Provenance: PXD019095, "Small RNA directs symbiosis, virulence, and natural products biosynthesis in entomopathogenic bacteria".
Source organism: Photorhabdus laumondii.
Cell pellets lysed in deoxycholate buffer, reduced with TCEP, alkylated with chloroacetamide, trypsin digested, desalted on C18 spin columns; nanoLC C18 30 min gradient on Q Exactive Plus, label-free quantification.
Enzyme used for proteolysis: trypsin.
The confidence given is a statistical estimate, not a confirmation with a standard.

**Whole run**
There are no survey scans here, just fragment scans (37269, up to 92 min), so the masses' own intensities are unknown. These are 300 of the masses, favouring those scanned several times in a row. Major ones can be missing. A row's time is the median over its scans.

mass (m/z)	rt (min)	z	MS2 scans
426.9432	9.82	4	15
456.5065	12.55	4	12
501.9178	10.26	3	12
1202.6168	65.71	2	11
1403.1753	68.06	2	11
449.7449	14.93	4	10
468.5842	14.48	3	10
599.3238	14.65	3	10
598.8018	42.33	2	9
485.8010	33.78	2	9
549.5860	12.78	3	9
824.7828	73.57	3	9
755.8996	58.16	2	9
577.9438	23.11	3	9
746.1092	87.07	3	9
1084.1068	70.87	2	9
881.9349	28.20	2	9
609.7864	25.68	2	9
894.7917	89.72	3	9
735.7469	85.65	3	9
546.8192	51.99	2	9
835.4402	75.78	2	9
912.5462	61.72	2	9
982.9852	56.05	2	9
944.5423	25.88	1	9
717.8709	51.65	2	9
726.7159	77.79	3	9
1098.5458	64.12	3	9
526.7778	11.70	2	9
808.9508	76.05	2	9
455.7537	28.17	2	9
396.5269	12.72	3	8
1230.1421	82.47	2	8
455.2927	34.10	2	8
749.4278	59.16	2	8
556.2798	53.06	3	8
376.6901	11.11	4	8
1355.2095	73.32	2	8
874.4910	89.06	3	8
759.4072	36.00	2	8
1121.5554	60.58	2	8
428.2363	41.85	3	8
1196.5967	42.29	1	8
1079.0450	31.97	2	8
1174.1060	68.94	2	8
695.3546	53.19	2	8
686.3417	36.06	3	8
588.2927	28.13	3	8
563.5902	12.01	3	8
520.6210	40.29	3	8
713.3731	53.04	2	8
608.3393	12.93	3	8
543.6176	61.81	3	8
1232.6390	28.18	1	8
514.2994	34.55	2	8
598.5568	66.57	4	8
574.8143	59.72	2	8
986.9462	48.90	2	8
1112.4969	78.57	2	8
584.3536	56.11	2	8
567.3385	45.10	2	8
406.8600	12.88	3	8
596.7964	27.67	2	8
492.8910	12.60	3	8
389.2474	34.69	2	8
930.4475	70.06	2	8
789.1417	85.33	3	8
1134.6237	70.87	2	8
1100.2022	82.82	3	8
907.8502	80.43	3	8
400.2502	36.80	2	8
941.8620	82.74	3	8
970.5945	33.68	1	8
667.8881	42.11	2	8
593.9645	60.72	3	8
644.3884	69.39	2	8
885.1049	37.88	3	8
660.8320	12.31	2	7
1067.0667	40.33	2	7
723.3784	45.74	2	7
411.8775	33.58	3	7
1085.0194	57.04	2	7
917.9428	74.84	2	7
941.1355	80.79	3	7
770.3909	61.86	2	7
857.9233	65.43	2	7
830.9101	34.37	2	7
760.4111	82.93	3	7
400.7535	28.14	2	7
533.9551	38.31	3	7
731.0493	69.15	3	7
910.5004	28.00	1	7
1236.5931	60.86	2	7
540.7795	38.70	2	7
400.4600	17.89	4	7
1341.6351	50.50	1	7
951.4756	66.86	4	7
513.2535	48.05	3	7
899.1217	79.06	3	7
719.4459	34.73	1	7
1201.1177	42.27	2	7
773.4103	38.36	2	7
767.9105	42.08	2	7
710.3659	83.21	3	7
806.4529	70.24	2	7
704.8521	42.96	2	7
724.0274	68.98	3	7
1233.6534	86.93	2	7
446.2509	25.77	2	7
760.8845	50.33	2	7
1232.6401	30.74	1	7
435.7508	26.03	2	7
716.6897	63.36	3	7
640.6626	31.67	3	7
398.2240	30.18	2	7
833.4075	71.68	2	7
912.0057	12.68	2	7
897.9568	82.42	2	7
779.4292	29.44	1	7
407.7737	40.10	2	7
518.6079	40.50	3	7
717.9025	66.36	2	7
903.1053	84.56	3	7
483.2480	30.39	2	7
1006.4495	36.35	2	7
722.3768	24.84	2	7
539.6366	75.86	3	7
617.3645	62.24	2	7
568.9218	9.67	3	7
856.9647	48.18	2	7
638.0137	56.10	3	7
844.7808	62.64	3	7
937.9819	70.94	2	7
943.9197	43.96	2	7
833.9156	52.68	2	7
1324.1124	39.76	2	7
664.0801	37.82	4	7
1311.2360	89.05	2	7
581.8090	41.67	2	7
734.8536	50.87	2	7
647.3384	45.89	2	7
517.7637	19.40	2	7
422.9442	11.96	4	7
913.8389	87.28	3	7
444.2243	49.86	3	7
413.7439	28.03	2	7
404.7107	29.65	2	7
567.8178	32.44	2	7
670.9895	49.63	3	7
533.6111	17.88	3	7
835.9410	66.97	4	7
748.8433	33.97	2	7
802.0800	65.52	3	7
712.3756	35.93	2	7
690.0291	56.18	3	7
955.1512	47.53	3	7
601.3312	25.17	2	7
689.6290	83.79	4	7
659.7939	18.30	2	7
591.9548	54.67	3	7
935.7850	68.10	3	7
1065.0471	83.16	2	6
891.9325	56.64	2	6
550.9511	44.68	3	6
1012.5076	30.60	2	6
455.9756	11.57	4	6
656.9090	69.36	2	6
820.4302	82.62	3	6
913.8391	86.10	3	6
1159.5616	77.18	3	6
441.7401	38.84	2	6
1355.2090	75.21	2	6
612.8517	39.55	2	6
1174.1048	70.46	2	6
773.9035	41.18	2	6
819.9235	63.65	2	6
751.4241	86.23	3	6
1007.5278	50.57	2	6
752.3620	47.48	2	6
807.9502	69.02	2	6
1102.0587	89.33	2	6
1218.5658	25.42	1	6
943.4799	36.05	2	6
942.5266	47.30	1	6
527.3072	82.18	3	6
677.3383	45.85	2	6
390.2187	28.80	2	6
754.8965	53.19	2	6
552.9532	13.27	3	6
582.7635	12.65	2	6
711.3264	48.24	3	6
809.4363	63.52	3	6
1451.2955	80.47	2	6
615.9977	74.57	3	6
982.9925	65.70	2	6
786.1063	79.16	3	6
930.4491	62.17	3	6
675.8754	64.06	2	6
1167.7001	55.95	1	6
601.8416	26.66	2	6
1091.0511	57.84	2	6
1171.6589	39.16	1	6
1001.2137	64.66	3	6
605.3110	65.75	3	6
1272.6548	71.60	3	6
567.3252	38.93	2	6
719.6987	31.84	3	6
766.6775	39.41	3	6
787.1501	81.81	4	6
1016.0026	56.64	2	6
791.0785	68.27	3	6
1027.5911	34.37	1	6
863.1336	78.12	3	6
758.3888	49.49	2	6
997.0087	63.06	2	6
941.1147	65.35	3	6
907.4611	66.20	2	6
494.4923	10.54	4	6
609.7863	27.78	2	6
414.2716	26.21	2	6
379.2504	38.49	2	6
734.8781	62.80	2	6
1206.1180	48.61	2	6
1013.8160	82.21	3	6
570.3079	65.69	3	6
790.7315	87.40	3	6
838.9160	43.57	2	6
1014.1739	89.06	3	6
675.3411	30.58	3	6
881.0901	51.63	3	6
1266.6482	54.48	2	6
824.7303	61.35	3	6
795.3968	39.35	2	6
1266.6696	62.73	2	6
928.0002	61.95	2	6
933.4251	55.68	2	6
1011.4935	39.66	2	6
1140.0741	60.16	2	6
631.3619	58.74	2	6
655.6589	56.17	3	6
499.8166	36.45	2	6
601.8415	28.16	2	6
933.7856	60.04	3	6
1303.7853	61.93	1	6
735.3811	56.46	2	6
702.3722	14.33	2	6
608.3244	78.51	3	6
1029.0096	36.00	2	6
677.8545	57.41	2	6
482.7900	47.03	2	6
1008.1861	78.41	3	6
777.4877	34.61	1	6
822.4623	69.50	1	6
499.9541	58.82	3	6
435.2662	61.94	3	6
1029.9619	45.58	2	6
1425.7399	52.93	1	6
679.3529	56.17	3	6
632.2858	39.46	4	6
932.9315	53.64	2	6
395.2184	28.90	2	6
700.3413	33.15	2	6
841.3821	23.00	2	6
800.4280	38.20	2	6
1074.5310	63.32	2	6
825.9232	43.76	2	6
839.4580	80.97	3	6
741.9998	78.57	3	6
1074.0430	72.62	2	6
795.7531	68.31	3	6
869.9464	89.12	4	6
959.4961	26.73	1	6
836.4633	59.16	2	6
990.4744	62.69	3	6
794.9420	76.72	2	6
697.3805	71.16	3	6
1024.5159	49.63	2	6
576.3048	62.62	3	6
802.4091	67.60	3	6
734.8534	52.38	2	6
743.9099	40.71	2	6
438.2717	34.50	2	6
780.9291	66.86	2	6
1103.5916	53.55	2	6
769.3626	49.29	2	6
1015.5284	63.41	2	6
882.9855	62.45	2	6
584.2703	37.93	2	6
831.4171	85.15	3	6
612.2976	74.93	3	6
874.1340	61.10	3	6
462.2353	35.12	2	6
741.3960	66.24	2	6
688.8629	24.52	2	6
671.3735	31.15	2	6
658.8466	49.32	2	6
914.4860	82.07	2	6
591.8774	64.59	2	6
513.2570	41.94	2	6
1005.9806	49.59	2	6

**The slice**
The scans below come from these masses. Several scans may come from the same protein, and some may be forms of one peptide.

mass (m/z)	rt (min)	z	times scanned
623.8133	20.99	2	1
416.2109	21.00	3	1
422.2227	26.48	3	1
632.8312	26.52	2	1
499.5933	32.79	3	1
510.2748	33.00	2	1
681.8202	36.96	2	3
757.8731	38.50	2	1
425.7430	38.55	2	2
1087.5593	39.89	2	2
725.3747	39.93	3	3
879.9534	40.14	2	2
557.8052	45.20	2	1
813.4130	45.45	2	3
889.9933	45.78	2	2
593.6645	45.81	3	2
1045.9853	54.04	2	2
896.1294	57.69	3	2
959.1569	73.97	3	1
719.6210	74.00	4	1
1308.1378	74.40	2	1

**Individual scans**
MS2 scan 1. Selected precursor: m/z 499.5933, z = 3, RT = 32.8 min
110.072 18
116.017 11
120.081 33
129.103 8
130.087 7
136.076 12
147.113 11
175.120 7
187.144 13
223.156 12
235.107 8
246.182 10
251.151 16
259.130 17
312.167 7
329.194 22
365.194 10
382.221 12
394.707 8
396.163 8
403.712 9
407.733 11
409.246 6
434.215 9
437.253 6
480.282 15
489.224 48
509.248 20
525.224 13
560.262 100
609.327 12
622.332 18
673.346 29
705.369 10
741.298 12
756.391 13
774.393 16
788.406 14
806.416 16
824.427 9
Proposed peptide: SNHGLLTTIAC[Carbamidomethyl]GPR
Probability: 99%
Close rivals: none
Protein: Glycerol kinase (glpK, Q7MYB6)
Fragment matches:
175.120,y1
329.194,y3
489.224,y4
560.262,y5
673.346,y6
774.393,y7
705.369,y13^2
396.163,b4
509.248,b5
622.332,b6
824.427,b8
312.167,y3-NH3
806.416,b8-H2O
403.712,b8-H2O^2
110.072,immonium H
Another precursor seems to contribute: HIGGC[Carbamidomethyl]TDFEAYVK (3+), giving y1 147.113, y2 246.182, b2 251.151, b4 365.194, y3 409.246, y4 480.282, b5 525.224, y5 609.327, b7 741.298, y6 756.391

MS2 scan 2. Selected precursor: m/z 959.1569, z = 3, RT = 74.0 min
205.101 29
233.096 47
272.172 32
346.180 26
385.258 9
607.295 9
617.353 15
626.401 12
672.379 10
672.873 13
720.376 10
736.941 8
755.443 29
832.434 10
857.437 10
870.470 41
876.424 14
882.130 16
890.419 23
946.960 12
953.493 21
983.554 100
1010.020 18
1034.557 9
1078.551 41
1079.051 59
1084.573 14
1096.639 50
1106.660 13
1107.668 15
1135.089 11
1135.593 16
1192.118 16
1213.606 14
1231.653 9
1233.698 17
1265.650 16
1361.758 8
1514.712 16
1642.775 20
Proposed peptide: TMLFNIHNLEWDQHILDELQIPR
Probability: 99%
Close rivals: none
Protein: Glycerol kinase (glpK, Q7MYB6)
Fragment matches:
272.172,y2
385.258,y3
626.401,y5
755.443,y6
870.470,y7
983.554,y8
1096.639,y9
1233.698,y10
617.353,y10^2
1361.758,y11
1010.020,y16^2
1078.551,y17^2
1135.089,y18^2
1192.118,y19^2
1265.650,y20^2
233.096,b2
346.180,b3
607.295,b5
720.376,b6
857.437,b7
1084.573,b9
1213.606,b10
1514.712,b12
1642.775,b13
890.419,b14^2
946.960,b15^2
672.379,y11-H2O^2
672.873,y11-NH3^2
205.101,a2
1079.051,y17^2 isotope
1135.593,y18^2 isotope

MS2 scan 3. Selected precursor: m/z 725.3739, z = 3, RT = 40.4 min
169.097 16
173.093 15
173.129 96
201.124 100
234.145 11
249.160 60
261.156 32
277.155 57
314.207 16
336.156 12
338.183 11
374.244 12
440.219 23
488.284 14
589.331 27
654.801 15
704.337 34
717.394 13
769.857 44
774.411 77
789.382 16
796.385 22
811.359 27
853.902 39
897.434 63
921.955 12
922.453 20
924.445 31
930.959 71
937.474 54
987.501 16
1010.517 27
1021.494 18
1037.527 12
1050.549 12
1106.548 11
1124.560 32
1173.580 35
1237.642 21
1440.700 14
Proposed peptide: SLLPSVHSSSEIYGQTNIGGK
Probability: 99%
Close rivals: none
Protein: Glycerol kinase (glpK, Q7MYB6)
Fragment matches:
261.156,y3
374.244,y4
488.284,y5
589.331,y6
717.394,y7
774.411,y8
937.474,y9
1440.700,y14
789.382,y15^2
930.959,y18^2
987.501,y19^2
201.124,b2
314.207,b3
1124.560,b11
1237.642,b12
921.955,y18-H2O^2
922.453,y18-NH3^2
1106.548,b11-H2O
173.129,a2
249.160,int IY-CO
277.155,int IY

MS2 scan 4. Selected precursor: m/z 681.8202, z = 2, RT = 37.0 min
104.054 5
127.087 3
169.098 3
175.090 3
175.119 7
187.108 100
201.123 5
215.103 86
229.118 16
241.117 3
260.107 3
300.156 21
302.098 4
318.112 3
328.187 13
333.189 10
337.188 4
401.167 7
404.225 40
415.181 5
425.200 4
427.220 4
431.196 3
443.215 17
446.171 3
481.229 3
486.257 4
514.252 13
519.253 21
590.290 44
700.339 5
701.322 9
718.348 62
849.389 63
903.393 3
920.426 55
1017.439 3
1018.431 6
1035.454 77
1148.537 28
Proposed peptide: DVLDAMQADAGTR
Probability: 99%
Close rivals: none
Protein: Glycerol kinase (glpK, Q7MYB6)
Fragment matches:
175.119,y1
333.189,y3
404.225,y4
519.253,y5
590.290,y6
718.348,y7
849.389,y8
425.200,y8^2
920.426,y9
1035.454,y10
1148.537,y11
215.103,b2
328.187,b3
443.215,b4
514.252,b5
700.339,y7-H2O
701.322,y7-NH3
903.393,y9-NH3
1017.439,y10-H2O
1018.431,y10-NH3
187.108,a2
486.257,a5
201.123,int LD-CO
229.118,int LD
260.107,int MQ
300.156,int LDA
318.112,int DAM
431.196,int LDAM
446.171,int DAMQ
104.054,immonium M

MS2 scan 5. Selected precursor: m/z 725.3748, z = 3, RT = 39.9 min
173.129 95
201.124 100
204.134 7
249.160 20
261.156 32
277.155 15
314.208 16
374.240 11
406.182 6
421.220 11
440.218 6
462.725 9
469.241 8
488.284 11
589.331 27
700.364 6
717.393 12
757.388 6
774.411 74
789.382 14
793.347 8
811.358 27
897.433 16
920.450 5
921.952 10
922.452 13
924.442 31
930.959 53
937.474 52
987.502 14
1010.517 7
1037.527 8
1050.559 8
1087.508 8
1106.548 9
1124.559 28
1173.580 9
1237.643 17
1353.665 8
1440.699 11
The same precursor as scan 3 and at about the same time. Recurring here: scan 3's y6, y7, y8, y9, y14, y15^2, y18^2 and y19^2.
Proposed peptide: SLLPSVHSSSEIYGQTNIGGK
Probability: 99%
Close rivals: none
Protein: Glycerol kinase (glpK, Q7MYB6)
Fragment matches:
204.134,y2
261.156,y3
374.240,y4
488.284,y5
589.331,y6
717.393,y7
774.411,y8
937.474,y9
469.241,y9^2
1050.559,y10
1353.665,y13
1440.699,y14
789.382,y15^2
930.959,y18^2
987.502,y19^2
201.124,b2
314.208,b3
1124.559,b11
1237.643,b12
700.364,y7-NH3
757.388,y8-NH3
920.450,y9-NH3
921.952,y18-H2O^2
922.452,y18-NH3^2
1106.548,b11-H2O
173.129,a2
249.160,int IY-CO
277.155,int IY
421.220,int PSVH

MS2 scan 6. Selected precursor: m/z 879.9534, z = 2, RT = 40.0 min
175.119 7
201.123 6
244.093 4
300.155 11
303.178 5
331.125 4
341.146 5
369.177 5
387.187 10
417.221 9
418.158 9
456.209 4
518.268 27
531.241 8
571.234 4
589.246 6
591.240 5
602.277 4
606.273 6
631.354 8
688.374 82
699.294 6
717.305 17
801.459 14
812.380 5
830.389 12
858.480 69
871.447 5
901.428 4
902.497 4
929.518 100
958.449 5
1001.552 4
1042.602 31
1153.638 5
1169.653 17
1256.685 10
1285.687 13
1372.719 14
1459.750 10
Proposed peptide: ADISSDQIAGIGITNQR
Probability: 99%
Close rivals: none
Protein: Glycerol kinase (glpK, Q7MYB6)
Fragment matches:
175.119,y1
303.178,y2
417.221,y3
518.268,y4
631.354,y5
688.374,y6
801.459,y7
858.480,y8
929.518,y9
1042.602,y10
1285.687,y12
1372.719,y13
1459.750,y14
300.155,b3
387.187,b4
589.246,b6
717.305,b7
830.389,b8
901.428,b9
958.449,b10
1153.638,y11-NH3
369.177,b4-H2O
456.209,b5-H2O
571.234,b6-H2O
699.294,b7-H2O
812.380,b8-H2O
871.447,prec-NH3^2
201.123,int IS
244.093,int DQ
331.125,int SDQ
418.158,int SSDQ
Another precursor seems to contribute: DPQYSPAVAGDNAITLK (2+), giving b3 341.146, b5 591.240, y9 902.497, y10 1001.552, y12 1169.653, y13 1256.685

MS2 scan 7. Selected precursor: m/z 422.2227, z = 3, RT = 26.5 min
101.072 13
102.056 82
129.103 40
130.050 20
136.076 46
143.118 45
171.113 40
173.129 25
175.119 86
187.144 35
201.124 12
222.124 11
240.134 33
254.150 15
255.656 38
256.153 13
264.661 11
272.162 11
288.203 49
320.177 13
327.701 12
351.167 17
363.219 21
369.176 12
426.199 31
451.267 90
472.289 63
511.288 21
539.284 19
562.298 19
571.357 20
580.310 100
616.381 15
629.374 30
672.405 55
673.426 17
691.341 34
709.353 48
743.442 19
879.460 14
Proposed peptide: QKEGLEEYIR
Probability: 99%
Close rivals: none
Protein: Glycerol kinase (glpK, Q7MYB6)
Fragment matches:
175.119,y1
288.203,y2
451.267,y3
580.310,y4
709.353,y5
879.460,y7
562.298,y4-H2O
691.341,y5-H2O
240.134,b2-NH3
369.176,b3-NH3
426.199,b4-NH3
539.284,b5-NH3
101.072,a1
143.118,int GL-CO
171.113,int GL
102.056,immonium E
136.076,immonium Y

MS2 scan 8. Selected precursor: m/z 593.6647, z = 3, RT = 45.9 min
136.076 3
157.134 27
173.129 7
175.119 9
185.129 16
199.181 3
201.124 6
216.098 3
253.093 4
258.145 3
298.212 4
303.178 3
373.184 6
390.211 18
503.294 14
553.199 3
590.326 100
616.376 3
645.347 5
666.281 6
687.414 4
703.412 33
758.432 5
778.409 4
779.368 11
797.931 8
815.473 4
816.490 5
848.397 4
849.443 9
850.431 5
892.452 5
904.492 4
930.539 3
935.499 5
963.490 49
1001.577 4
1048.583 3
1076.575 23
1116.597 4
Proposed peptide: AIILDHDANIISISQR
Probability: 99%
Close rivals: none
Protein: Glycerol kinase (glpK, Q7MYB6)
Fragment matches:
175.119,y1
303.178,y2
390.211,y3
503.294,y4
590.326,y5
703.412,y6
816.490,y7
930.539,y8
1001.577,y9
1116.597,y10
797.931,y14^2
185.129,b2
298.212,b3
778.409,b7
849.443,b8
963.490,b9
1076.575,b10
373.184,y3-NH3
157.134,a2
935.499,a9
1048.583,a10
173.129,int IS-CO
201.124,int IS
216.098,int SQ
253.093,int DH

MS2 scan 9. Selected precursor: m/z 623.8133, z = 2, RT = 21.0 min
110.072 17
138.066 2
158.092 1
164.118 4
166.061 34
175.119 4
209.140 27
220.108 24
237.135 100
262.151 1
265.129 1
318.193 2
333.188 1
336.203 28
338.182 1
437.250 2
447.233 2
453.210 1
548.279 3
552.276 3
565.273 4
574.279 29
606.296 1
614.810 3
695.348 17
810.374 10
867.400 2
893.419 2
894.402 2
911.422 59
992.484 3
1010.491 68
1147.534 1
Proposed peptide: VHVTDFTNASR
Probability: 99%
Close rivals: none
Protein: Glycerol kinase (glpK, Q7MYB6)
Fragment matches:
175.119,y1
262.151,y2
333.188,y3
447.233,y4
548.279,y5
695.348,y6
810.374,y7
911.422,y8
1010.491,y9
574.279,y10^2
237.135,b2
336.203,b3
437.250,b4
552.276,b5
158.092,y1-NH3
893.419,y8-H2O
894.402,y8-NH3
992.484,y9-H2O
565.273,y10-H2O^2
318.193,b3-H2O
209.140,a2
614.810,prec-H2O^2
338.182,int HVT
453.210,int HVTD
110.072,immonium H

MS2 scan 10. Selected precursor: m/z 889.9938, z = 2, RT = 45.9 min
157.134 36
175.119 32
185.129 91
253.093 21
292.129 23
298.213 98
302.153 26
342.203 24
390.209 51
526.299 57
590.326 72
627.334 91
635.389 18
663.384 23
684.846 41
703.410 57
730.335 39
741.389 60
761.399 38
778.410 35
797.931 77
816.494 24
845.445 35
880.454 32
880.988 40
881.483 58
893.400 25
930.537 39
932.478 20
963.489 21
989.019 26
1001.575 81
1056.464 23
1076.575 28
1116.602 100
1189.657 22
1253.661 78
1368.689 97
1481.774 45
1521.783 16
The same neutral mass as scan 8, in a different charge state and at about the same time. Shared peaks include scan 8's y3, y5, y6, y7, y8, y9, y10 and y14^2.
Proposed peptide: AIILDHDANIISISQR
Probability: 99%
Close rivals: none
Protein: Glycerol kinase (glpK, Q7MYB6)
Fragment matches:
175.119,y1
390.209,y3
590.326,y5
703.410,y6
816.494,y7
930.537,y8
1001.575,y9
1116.602,y10
1253.661,y11
627.334,y11^2
1368.689,y12
684.846,y12^2
1481.774,y13
741.389,y13^2
797.931,y14^2
185.129,b2
298.213,b3
663.384,b6
778.410,b7
963.489,b9
1076.575,b10
1189.657,b11
157.134,a2
635.389,a6
880.988,prec-H2O^2
881.483,prec-NH3^2
253.093,int DH
342.203,int ILD
Another precursor seems to contribute: MGIYQVLSSPAPVTESKPEQPPQGK (3+), giving b3 302.153, y5 526.299, y8 880.454, y14 1521.783

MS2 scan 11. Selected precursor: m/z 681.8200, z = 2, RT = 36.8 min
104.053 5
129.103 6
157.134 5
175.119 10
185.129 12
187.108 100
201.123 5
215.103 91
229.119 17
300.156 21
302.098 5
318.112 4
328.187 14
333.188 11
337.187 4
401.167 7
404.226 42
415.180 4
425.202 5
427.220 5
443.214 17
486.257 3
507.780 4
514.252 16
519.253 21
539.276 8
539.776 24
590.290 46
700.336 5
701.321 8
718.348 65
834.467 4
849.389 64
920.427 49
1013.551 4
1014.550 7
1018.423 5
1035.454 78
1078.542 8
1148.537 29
Same precursor as scan 4 and at about the same time. Shared peaks include that scan's y5, y6, y7, y8, y8^2, y9, y10 and y11.
Proposed peptide: DVLDAMQADAGTR
Probability: 99%
Close rivals: none
Protein: Glycerol kinase (glpK, Q7MYB6)
Fragment matches:
175.119,y1
333.188,y3
404.226,y4
519.253,y5
590.290,y6
718.348,y7
849.389,y8
425.202,y8^2
920.427,y9
1035.454,y10
1148.537,y11
215.103,b2
328.187,b3
443.214,b4
514.252,b5
700.336,y7-H2O
701.321,y7-NH3
1018.423,y10-NH3
187.108,a2
486.257,a5
201.123,int LD-CO
229.119,int LD
300.156,int LDA
318.112,int DAM
104.053,immonium M

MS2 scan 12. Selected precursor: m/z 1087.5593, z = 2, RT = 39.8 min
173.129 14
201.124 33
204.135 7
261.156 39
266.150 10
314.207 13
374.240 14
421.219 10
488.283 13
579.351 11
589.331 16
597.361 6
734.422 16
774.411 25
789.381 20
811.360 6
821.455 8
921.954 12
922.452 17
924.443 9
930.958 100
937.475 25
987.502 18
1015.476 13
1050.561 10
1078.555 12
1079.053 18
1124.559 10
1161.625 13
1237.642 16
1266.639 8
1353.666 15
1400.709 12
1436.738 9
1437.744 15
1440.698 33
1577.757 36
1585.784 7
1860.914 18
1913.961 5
The same neutral mass as scan 5, in a different charge state and at about the same time. Recurring here: that scan's y8, y9, y10, y13, y14, y15^2, y18^2 and y19^2.
Proposed peptide: SLLPSVHSSSEIYGQTNIGGK
Probability: 99%
Close rivals: none
Protein: Glycerol kinase (glpK, Q7MYB6)
Fragment matches:
204.135,y2
261.156,y3
374.240,y4
488.283,y5
589.331,y6
774.411,y8
937.475,y9
1050.561,y10
1266.639,y12
1353.666,y13
1440.698,y14
1577.757,y15
789.381,y15^2
1860.914,y18
930.958,y18^2
987.502,y19^2
201.124,b2
314.207,b3
597.361,b6
734.422,b7
821.455,b8
1124.559,b11
1237.642,b12
1400.709,b13
1585.784,b15
1913.961,b18
921.954,y18-H2O^2
922.452,y18-NH3^2
579.351,b6-H2O
173.129,a2
1078.555,prec-H2O^2
1079.053,prec-NH3^2
421.219,int PSVH

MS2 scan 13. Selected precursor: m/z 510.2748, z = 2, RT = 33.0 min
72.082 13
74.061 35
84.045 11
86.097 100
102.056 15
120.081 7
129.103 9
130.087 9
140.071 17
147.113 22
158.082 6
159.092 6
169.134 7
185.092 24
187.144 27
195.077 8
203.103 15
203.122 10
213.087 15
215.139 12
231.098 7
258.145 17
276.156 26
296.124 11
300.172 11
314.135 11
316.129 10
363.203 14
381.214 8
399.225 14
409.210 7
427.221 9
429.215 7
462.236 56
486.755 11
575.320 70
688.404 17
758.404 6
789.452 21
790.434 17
Proposed peptide: ETTIIWEK
Probability: 99%
Close rivals: none
Protein: Glycerol kinase (glpK, Q7MYB6)
Fragment matches:
147.113,y1
276.156,y2
462.236,y3
575.320,y4
688.404,y5
789.452,y6
231.098,b2
129.103,y1-H2O
130.087,y1-NH3
258.145,y2-H2O
213.087,b2-H2O
314.135,b3-H2O
427.221,b4-H2O
102.056,a1
203.103,a2
187.144,int TI-CO
215.139,int TI
300.172,int IW
316.129,int WE
429.215,int IWE
74.061,immonium T
84.045,immonium E-H2O
86.097,immonium L/I
159.092,immonium W

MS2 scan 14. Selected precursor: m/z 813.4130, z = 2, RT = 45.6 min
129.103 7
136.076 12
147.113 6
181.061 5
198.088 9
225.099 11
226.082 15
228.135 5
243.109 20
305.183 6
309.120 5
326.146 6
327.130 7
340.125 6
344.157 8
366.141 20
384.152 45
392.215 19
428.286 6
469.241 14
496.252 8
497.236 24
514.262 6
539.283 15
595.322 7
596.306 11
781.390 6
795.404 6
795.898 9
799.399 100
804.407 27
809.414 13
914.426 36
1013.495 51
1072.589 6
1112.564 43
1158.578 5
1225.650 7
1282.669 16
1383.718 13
Proposed peptide: QNTGLVVDPYFSGTK
Probability: 99%
Close rivals: none
Protein: Glycerol kinase (glpK, Q7MYB6)
Fragment matches:
147.113,y1
305.183,y3
392.215,y4
539.283,y5
799.399,y7
914.426,y8
1013.495,y9
1112.564,y10
1225.650,y11
1282.669,y12
1383.718,y13
243.109,b2
344.157,b3
514.262,b5
129.103,y1-H2O
781.390,y7-H2O
225.099,b2-H2O
226.082,b2-NH3
326.146,b3-H2O
327.130,b3-NH3
384.152,b4-NH3
496.252,b5-H2O
497.236,b5-NH3
595.322,b6-H2O
596.306,b6-NH3
809.414,b8-H2O
804.407,prec-H2O^2
136.076,immonium Y

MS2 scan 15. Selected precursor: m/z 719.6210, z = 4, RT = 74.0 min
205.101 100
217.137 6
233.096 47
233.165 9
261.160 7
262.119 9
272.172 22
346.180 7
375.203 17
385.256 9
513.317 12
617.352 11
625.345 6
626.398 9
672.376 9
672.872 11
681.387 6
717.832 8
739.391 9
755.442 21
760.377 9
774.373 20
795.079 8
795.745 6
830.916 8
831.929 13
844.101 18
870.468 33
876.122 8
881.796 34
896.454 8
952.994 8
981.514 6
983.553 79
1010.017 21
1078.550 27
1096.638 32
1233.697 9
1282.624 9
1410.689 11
The same neutral mass as scan 2, in a different charge state and at about the same time. The peaks in common include that scan's y6, y7, y8, y9, y10, y10^2, y16^2 and y17^2.
Proposed peptide: TMLFNIHNLEWDQHILDELQIPR
Probability: 99%
Close rivals: none
Protein: Glycerol kinase (glpK, Q7MYB6)
Fragment matches:
272.172,y2
385.256,y3
513.317,y4
626.398,y5
755.442,y6
870.468,y7
983.553,y8
1096.638,y9
1233.697,y10
617.352,y10^2
681.387,y11^2
831.929,y13^2
896.454,y14^2
952.994,y15^2
1010.017,y16^2
1078.550,y17^2
795.079,y19^3
844.101,y20^3
881.796,y21^3
233.096,b2
346.180,b3
672.376,y11-H2O^2
672.872,y11-NH3^2
205.101,a2
233.165,int LF-CO
261.160,int LF
262.119,int FN
375.203,int LFN

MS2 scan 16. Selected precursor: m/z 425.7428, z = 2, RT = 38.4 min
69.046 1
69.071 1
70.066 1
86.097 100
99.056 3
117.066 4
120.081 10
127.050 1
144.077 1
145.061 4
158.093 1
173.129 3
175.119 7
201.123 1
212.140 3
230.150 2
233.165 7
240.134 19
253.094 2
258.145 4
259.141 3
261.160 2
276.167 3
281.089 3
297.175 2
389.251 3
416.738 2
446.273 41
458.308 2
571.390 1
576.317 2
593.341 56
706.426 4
Proposed peptide: GSIFGLTR
Probability: 99%
Close rivals: none
Protein: Glycerol kinase (glpK, Q7MYB6)
Fragment matches:
175.119,y1
276.167,y2
389.251,y3
446.273,y4
593.341,y5
297.175,y5^2
706.426,y6
145.061,b2
258.145,b3
158.093,y1-NH3
259.141,y2-NH3
576.317,y5-NH3
127.050,b2-H2O
240.134,b3-H2O
117.066,a2
230.150,a3
416.738,prec-H2O^2
173.129,int SI-CO
201.123,int SI
233.165,int IF-CO
261.160,int IF
86.097,immonium L/I
120.081,immonium F

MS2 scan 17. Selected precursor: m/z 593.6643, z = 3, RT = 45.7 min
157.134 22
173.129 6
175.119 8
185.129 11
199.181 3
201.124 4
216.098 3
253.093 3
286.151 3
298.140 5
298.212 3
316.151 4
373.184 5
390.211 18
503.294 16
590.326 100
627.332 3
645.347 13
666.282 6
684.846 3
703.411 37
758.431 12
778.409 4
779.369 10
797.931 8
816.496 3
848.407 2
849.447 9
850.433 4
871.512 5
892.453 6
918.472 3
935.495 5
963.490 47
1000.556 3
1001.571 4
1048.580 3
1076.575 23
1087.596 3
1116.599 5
Same precursor as scan 8 and at about the same time. The peaks in common include scan 8's y3, y4, y5, y6, y7, y9, y10 and y14^2.
Proposed peptide: AIILDHDANIISISQR
Probability: 99%
Close rivals: none
Protein: Glycerol kinase (glpK, Q7MYB6)
Fragment matches:
175.119,y1
390.211,y3
503.294,y4
590.326,y5
703.411,y6
816.496,y7
1001.571,y9
1116.599,y10
627.332,y11^2
684.846,y12^2
797.931,y14^2
185.129,b2
298.212,b3
778.409,b7
849.447,b8
963.490,b9
1076.575,b10
286.151,y2-NH3
373.184,y3-NH3
157.134,a2
935.495,a9
1048.580,a10
173.129,int IS-CO
201.124,int IS
216.098,int SQ
253.093,int DH

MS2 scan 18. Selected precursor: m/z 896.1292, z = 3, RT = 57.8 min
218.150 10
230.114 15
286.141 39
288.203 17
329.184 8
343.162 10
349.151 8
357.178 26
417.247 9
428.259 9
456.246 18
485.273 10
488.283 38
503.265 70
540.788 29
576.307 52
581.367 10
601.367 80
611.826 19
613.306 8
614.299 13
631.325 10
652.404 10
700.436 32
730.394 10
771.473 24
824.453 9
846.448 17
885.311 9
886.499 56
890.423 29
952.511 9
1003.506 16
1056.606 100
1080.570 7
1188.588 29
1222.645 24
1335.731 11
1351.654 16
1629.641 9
Proposed peptide: IPISGIAGDQQAALYGQLC[Carbamidomethyl]VQPGMAK
Probability: 99%
Close rivals: none
Protein: Glycerol kinase (glpK, Q7MYB6)
Fragment matches:
218.150,y2
503.265,y5
631.325,y6
730.394,y7
890.423,y8
1003.506,y9
1188.588,y11
1351.654,y12
581.367,b6
652.404,b7
824.453,b9
952.511,b10
1080.570,b11
1222.645,b13
1335.731,b14
614.299,y6-NH3
329.184,int SGIA
349.151,int YGQ
357.178,int IAGD

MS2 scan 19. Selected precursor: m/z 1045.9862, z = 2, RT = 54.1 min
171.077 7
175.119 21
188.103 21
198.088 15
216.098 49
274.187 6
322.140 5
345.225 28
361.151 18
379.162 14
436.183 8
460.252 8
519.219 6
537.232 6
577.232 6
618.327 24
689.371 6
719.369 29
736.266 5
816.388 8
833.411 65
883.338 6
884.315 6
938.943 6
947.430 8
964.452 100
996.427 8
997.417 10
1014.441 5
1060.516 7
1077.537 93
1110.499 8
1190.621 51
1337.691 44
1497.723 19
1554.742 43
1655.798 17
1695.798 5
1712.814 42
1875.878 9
Proposed peptide: NTYGTGC[Carbamidomethyl]FLLMNTGTDAVR
Probability: 99%
Close rivals: none
Protein: Glycerol kinase (glpK, Q7MYB6)
Fragment matches:
175.119,y1
274.187,y2
345.225,y3
460.252,y4
618.327,y6
719.369,y7
833.411,y8
964.452,y9
1077.537,y10
1190.621,y11
1337.691,y12
1497.723,y13
1554.742,y14
1655.798,y15
1712.814,y16
1875.878,y17
216.098,b2
379.162,b3
436.183,b4
537.232,b5
1014.441,b9
816.388,y8-NH3
947.430,y9-NH3
1060.516,y10-NH3
1695.798,y16-NH3
198.088,b2-H2O
361.151,b3-H2O
519.219,b5-H2O
577.232,b6-NH3
736.266,b7-H2O
883.338,b8-H2O
996.427,b9-H2O
997.417,b9-NH3
1110.499,b10-NH3
188.103,a2
322.140,int TYG

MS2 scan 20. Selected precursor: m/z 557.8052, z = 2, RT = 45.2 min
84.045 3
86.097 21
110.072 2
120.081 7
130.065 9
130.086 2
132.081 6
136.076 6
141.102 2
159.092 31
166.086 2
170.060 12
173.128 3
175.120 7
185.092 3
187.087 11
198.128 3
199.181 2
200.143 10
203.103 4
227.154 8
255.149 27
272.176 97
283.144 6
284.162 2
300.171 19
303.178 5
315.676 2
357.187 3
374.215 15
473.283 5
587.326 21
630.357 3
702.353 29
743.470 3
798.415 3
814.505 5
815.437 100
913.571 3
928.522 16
Proposed peptide: WILDNVAGAR
Probability: 99%
Close rivals: none
Protein: Glycerol kinase (glpK, Q7MYB6)
Fragment matches:
175.120,y1
303.178,y3
374.215,y4
473.283,y5
587.326,y6
702.353,y7
815.437,y8
928.522,y9
300.171,b2
357.187,y4-NH3
798.415,y8-NH3
272.176,a2
86.097,immonium L/I
159.092,immonium W

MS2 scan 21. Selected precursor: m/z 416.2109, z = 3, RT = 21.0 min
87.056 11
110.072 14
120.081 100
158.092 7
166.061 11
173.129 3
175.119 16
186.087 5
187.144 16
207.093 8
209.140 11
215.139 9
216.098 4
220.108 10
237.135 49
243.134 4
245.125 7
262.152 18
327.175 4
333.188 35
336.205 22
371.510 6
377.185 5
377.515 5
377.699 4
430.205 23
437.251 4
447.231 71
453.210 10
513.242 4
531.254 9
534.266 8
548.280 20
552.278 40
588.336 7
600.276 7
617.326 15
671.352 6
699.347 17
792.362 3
The same neutral mass as scan 9, in a different charge state and at about the same time. The peaks in common include that scan's b3, b4, b5, y1, y2, y3, y4 and y5.
Proposed peptide: VHVTDFTNASR
Probability: 99%
Close rivals: none
Protein: Glycerol kinase (glpK, Q7MYB6)
Fragment matches:
175.119,y1
262.152,y2
333.188,y3
447.231,y4
548.280,y5
237.135,b2
336.205,b3
437.251,b4
552.278,b5
699.347,b6
158.092,y1-NH3
245.125,y2-NH3
430.205,y4-NH3
531.254,y5-NH3
792.362,y7-H2O
534.266,b5-H2O
209.140,a2
671.352,a6
186.087,int NA
216.098,int TN
453.210,int HVTD
87.056,immonium N
110.072,immonium H
120.081,immonium F

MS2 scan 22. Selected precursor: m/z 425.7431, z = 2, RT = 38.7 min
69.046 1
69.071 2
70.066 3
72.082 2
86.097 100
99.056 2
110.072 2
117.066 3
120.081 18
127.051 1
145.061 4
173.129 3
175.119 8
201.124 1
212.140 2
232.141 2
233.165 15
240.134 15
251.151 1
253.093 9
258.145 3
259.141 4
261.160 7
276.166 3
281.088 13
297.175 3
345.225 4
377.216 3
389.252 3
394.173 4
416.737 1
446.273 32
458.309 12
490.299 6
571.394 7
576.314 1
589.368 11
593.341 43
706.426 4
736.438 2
The same precursor as scan 16 and at about the same time. Shared peaks include scan 16's b3, y1, y2, y3, y4, y5, y5^2 and y6.
Proposed peptide: GSIFGLTR
Probability: 99%
Close rivals: none
Protein: Glycerol kinase (glpK, Q7MYB6)
Fragment matches:
175.119,y1
276.166,y2
389.252,y3
446.273,y4
593.341,y5
297.175,y5^2
706.426,y6
145.061,b2
258.145,b3
259.141,y2-NH3
576.314,y5-NH3
127.051,b2-H2O
240.134,b3-H2O
117.066,a2
416.737,prec-H2O^2
173.129,int SI-CO
201.124,int SI
233.165,int IF-CO
261.160,int IF
86.097,immonium L/I
120.081,immonium F

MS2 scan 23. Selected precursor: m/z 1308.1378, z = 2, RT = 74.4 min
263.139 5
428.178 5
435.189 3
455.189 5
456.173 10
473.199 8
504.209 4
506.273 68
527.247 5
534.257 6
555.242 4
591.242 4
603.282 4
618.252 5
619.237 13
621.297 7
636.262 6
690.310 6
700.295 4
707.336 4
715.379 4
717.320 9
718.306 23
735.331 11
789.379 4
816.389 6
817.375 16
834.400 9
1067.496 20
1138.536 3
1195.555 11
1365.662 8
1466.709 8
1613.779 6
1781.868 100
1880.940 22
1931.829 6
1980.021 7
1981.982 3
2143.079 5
Proposed peptide: NSN[Deamidated]GVYVVPAFTGLGAPYWDPYAR
Probability: 90%
Close rivals: none
Protein: Glycerol kinase (glpK, Q7MYB6)
Fragment matches:
506.273,y4
621.297,y5
1067.496,y8
1138.536,y9
1195.555,y10
1365.662,y12
1466.709,y13
1613.779,y14
1781.868,y16
1880.940,y17
1980.021,y18
2143.079,y19
473.199,b5
636.262,b6
735.331,b7
834.400,b8
455.189,b5-H2O
456.173,b5-NH3
618.252,b6-H2O
619.237,b6-NH3
717.320,b7-H2O
718.306,b7-NH3
816.389,b8-H2O
817.375,b8-NH3
707.336,a7
263.139,int VY
435.189,int N[Deamidated]GVY

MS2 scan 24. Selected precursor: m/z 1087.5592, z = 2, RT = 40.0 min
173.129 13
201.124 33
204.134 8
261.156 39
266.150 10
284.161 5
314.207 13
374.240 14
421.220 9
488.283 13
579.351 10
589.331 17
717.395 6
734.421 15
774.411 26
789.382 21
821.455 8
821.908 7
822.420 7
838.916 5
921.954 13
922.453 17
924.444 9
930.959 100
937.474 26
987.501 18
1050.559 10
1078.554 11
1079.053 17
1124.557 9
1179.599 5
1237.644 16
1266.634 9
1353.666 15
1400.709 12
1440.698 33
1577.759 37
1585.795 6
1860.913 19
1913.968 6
The same precursor as scan 12 and at about the same time. Recurring here: scan 12's y12, y13, y14, y15, y15^2, y18, y18^2 and y19^2.
Proposed peptide: SLLPSVHSSSEIYGQTNIGGK
Probability: 99%
Close rivals: none
Protein: Glycerol kinase (glpK, Q7MYB6)
Fragment matches:
204.134,y2
261.156,y3
374.240,y4
488.283,y5
589.331,y6
717.395,y7
774.411,y8
937.474,y9
1050.559,y10
1179.599,y11
1266.634,y12
1353.666,y13
1440.698,y14
1577.759,y15
789.382,y15^2
838.916,y16^2
1860.913,y18
930.959,y18^2
987.501,y19^2
201.124,b2
314.207,b3
734.421,b7
821.455,b8
1124.557,b11
1237.644,b12
1400.709,b13
1585.795,b15
1913.968,b18
921.954,y18-H2O^2
922.453,y18-NH3^2
579.351,b6-H2O
173.129,a2
1078.554,prec-H2O^2
1079.053,prec-NH3^2
266.150,int PSV-H2O
284.161,int PSV
421.220,int PSVH

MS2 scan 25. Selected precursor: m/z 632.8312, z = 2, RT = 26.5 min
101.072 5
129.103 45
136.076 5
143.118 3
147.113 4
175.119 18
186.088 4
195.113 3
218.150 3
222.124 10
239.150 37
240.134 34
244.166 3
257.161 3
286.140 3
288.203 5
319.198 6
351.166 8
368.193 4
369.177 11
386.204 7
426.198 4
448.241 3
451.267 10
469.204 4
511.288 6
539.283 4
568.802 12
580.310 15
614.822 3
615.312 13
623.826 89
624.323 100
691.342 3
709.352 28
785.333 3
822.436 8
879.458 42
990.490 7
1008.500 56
The same neutral mass as scan 7, in a different charge state and at about the same time. Shared peaks include scan 7's y1, y2, y3, y4, y5 and y7.
Proposed peptide: QKEGLEEYIR
Probability: 99%
Close rivals: none
Protein: Glycerol kinase (glpK, Q7MYB6)
Fragment matches:
175.119,y1
288.203,y2
451.267,y3
580.310,y4
709.352,y5
822.436,y6
879.458,y7
1008.500,y8
568.802,y9^2
257.161,b2
386.204,b3
691.342,y5-H2O
990.490,y8-H2O
239.150,b2-H2O
240.134,b2-NH3
368.193,b3-H2O
369.177,b3-NH3
426.198,b4-NH3
539.283,b5-NH3
101.072,a1
623.826,prec-H2O^2
624.323,prec-NH3^2
136.076,immonium Y

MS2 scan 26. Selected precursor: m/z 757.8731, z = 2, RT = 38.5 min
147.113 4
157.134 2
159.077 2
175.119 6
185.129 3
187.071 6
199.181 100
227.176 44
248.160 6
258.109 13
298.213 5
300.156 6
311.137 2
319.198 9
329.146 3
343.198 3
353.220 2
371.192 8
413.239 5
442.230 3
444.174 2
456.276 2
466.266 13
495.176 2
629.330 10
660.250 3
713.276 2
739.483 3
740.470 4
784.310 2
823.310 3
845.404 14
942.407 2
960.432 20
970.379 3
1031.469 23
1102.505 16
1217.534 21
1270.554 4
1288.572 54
Proposed peptide: LIADAADSEYFATK
Probability: 99%
Close rivals: none
Protein: Glycerol kinase (glpK, Q7MYB6)
Fragment matches:
147.113,y1
248.160,y2
319.198,y3
466.266,y4
629.330,y5
845.404,y7
960.432,y8
1031.469,y9
1102.505,y10
1217.534,y11
1288.572,y12
227.176,b2
298.213,b3
413.239,b4
1270.554,y12-H2O
199.181,a2
157.134,int IA-CO
159.077,int AD-CO
185.129,int IA
187.071,int AD
258.109,int ADA
300.156,int IAD
311.137,int YF
329.146,int ADAA
371.192,int IADA
495.176,int DSEY

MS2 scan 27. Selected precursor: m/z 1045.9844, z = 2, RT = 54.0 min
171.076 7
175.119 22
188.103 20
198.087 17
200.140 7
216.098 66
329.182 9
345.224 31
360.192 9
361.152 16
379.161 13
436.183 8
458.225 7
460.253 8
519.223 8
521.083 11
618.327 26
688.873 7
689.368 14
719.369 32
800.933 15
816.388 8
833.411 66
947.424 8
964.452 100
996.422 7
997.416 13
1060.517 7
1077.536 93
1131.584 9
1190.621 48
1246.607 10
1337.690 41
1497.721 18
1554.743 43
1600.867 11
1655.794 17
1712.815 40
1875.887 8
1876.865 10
The same precursor as scan 19 and at about the same time. Recurring here: that scan's y10, y11, y12, y13, y14, y15, y16 and y17.
Proposed peptide: NTYGTGC[Carbamidomethyl]FLLMNTGTDAVR
Probability: 99%
Close rivals: none
Protein: Glycerol kinase (glpK, Q7MYB6)
Fragment matches:
175.119,y1
345.224,y3
460.253,y4
618.327,y6
719.369,y7
833.411,y8
964.452,y9
1077.536,y10
1190.621,y11
1337.690,y12
1497.721,y13
1554.743,y14
1655.794,y15
1712.815,y16
1875.887,y17
216.098,b2
379.161,b3
436.183,b4
816.388,y8-NH3
947.424,y9-NH3
1060.517,y10-NH3
198.087,b2-H2O
361.152,b3-H2O
519.223,b5-H2O
996.422,b9-H2O
997.416,b9-NH3
188.103,a2
1876.865,y17 isotope

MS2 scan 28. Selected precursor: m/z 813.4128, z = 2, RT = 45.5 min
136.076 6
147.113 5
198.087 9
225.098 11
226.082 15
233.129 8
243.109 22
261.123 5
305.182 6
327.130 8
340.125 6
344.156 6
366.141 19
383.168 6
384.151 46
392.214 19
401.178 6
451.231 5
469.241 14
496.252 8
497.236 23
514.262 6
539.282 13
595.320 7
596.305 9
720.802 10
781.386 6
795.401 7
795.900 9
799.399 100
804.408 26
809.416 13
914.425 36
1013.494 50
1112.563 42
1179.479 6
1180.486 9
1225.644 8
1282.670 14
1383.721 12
Same precursor as scan 14 and at about the same time. The peaks in common include that scan's y5, y7, y8, y9, y10, y11, y12 and y13.
Proposed peptide: QNTGLVVDPYFSGTK
Probability: 99%
Close rivals: none
Protein: Glycerol kinase (glpK, Q7MYB6)
Fragment matches:
147.113,y1
305.182,y3
392.214,y4
539.282,y5
799.399,y7
914.425,y8
1013.494,y9
1112.563,y10
1225.644,y11
1282.670,y12
1383.721,y13
243.109,b2
344.156,b3
401.178,b4
514.262,b5
781.386,y7-H2O
225.098,b2-H2O
226.082,b2-NH3
327.130,b3-NH3
383.168,b4-H2O
384.151,b4-NH3
496.252,b5-H2O
497.236,b5-NH3
595.320,b6-H2O
596.305,b6-NH3
809.416,b8-H2O
804.408,prec-H2O^2
233.129,int PY-CO
261.123,int PY
136.076,immonium Y

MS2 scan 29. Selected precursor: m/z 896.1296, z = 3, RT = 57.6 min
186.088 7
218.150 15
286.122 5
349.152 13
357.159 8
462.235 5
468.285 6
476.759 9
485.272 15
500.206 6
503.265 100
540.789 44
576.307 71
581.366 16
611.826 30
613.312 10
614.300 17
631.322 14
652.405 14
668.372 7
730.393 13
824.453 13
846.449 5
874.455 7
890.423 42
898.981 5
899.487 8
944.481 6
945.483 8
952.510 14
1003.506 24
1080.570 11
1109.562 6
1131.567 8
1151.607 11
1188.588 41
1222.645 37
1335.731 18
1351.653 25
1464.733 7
The same precursor as scan 18 and at about the same time. Recurring here: that scan's y2, y5, y6, y7, y8, y9, y11 and y12.
Proposed peptide: IPISGIAGDQQAALYGQLC[Carbamidomethyl]VQPGMAK
Probability: 95%
Close rivals: none
Protein: Glycerol kinase (glpK, Q7MYB6)
Fragment matches:
218.150,y2
503.265,y5
631.322,y6
730.393,y7
890.423,y8
1003.506,y9
1131.567,y10
1188.588,y11
1351.653,y12
1464.733,y13
468.285,b5
581.366,b6
652.405,b7
824.453,b9
952.510,b10
1080.570,b11
1151.607,b12
1222.645,b13
1335.731,b14
614.300,y6-NH3
186.088,int GQ
286.122,int PGM
349.152,int YGQ
357.159,int PGMA
462.235,int LYGQ

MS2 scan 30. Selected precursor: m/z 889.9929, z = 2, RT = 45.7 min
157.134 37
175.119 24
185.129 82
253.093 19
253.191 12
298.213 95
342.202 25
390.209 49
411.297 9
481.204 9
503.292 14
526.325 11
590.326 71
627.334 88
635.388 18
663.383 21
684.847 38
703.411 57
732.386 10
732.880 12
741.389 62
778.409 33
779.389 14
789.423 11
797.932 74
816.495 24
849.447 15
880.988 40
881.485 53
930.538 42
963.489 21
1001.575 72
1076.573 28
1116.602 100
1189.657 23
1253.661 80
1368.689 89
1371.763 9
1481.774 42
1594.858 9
Same neutral mass as scan 17, in a different charge state and at about the same time. Recurring here: that scan's y5, y6, y7, y9, y10, y11^2, y12^2 and y14^2.
Proposed peptide: AIILDHDANIISISQR
Probability: 99%
Close rivals: none
Protein: Glycerol kinase (glpK, Q7MYB6)
Fragment matches:
175.119,y1
390.209,y3
503.292,y4
590.326,y5
703.411,y6
816.495,y7
930.538,y8
1001.575,y9
1116.602,y10
1253.661,y11
627.334,y11^2
1368.689,y12
684.847,y12^2
1481.774,y13
741.389,y13^2
1594.858,y14
797.932,y14^2
185.129,b2
298.213,b3
411.297,b4
526.325,b5
663.383,b6
778.409,b7
849.447,b8
963.489,b9
1076.573,b10
1189.657,b11
732.386,y13-H2O^2
732.880,y13-NH3^2
789.423,y14-NH3^2
1371.763,b13-H2O
157.134,a2
635.388,a6
880.988,prec-H2O^2
881.485,prec-NH3^2
253.093,int DH
342.202,int ILD
481.204,int LDHD

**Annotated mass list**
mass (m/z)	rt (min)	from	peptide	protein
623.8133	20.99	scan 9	VHVTDFTNASR	glpK
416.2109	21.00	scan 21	VHVTDFTNASR	glpK
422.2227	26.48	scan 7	QKEGLEEYIR	glpK
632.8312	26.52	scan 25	QKEGLEEYIR	glpK
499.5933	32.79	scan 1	SNHGLLTTIAC[Carbamidomethyl]GPR	glpK
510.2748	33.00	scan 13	ETTIIWEK	glpK
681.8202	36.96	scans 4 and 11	DVLDAMQADAGTR	glpK
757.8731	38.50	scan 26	LIADAADSEYFATK	glpK
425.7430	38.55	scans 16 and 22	GSIFGLTR	glpK
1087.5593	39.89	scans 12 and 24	SLLPSVHSSSEIYGQTNIGGK	glpK
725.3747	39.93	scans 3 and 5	SLLPSVHSSSEIYGQTNIGGK	glpK
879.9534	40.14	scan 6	ADISSDQIAGIGITNQR	glpK
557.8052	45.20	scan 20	WILDNVAGAR	glpK
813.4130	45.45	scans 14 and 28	QNTGLVVDPYFSGTK	glpK
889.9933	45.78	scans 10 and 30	AIILDHDANIISISQR	glpK
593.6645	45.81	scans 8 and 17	AIILDHDANIISISQR	glpK
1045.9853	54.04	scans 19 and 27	NTYGTGC[Carbamidomethyl]FLLMNTGTDAVR	glpK
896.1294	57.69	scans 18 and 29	IPISGIAGDQQAALYGQLC[Carbamidomethyl]VQPGMAK	glpK
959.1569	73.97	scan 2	TMLFNIHNLEWDQHILDELQIPR	glpK
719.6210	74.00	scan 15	TMLFNIHNLEWDQHILDELQIPR	glpK
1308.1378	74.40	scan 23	NSN[Deamidated]GVYVVPAFTGLGAPYWDPYAR	glpK

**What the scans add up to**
- Scans 1, 2, 3, 4, 5, 6, 7, 8, 9, 10, 11, 12, 13, 14, 15, 16, 17, 18, 19, 20, 21, 22, 23, 24, 25, 26, 27, 28, 29 and 30: 16 peptides of Glycerol kinase (glpK, Q7MYB6). These scans cover residues 19-34, 68-92, 118-142, 145-154, 180-234, 239-297, 324-337, 340-371 and 392-404 of its 502 residues.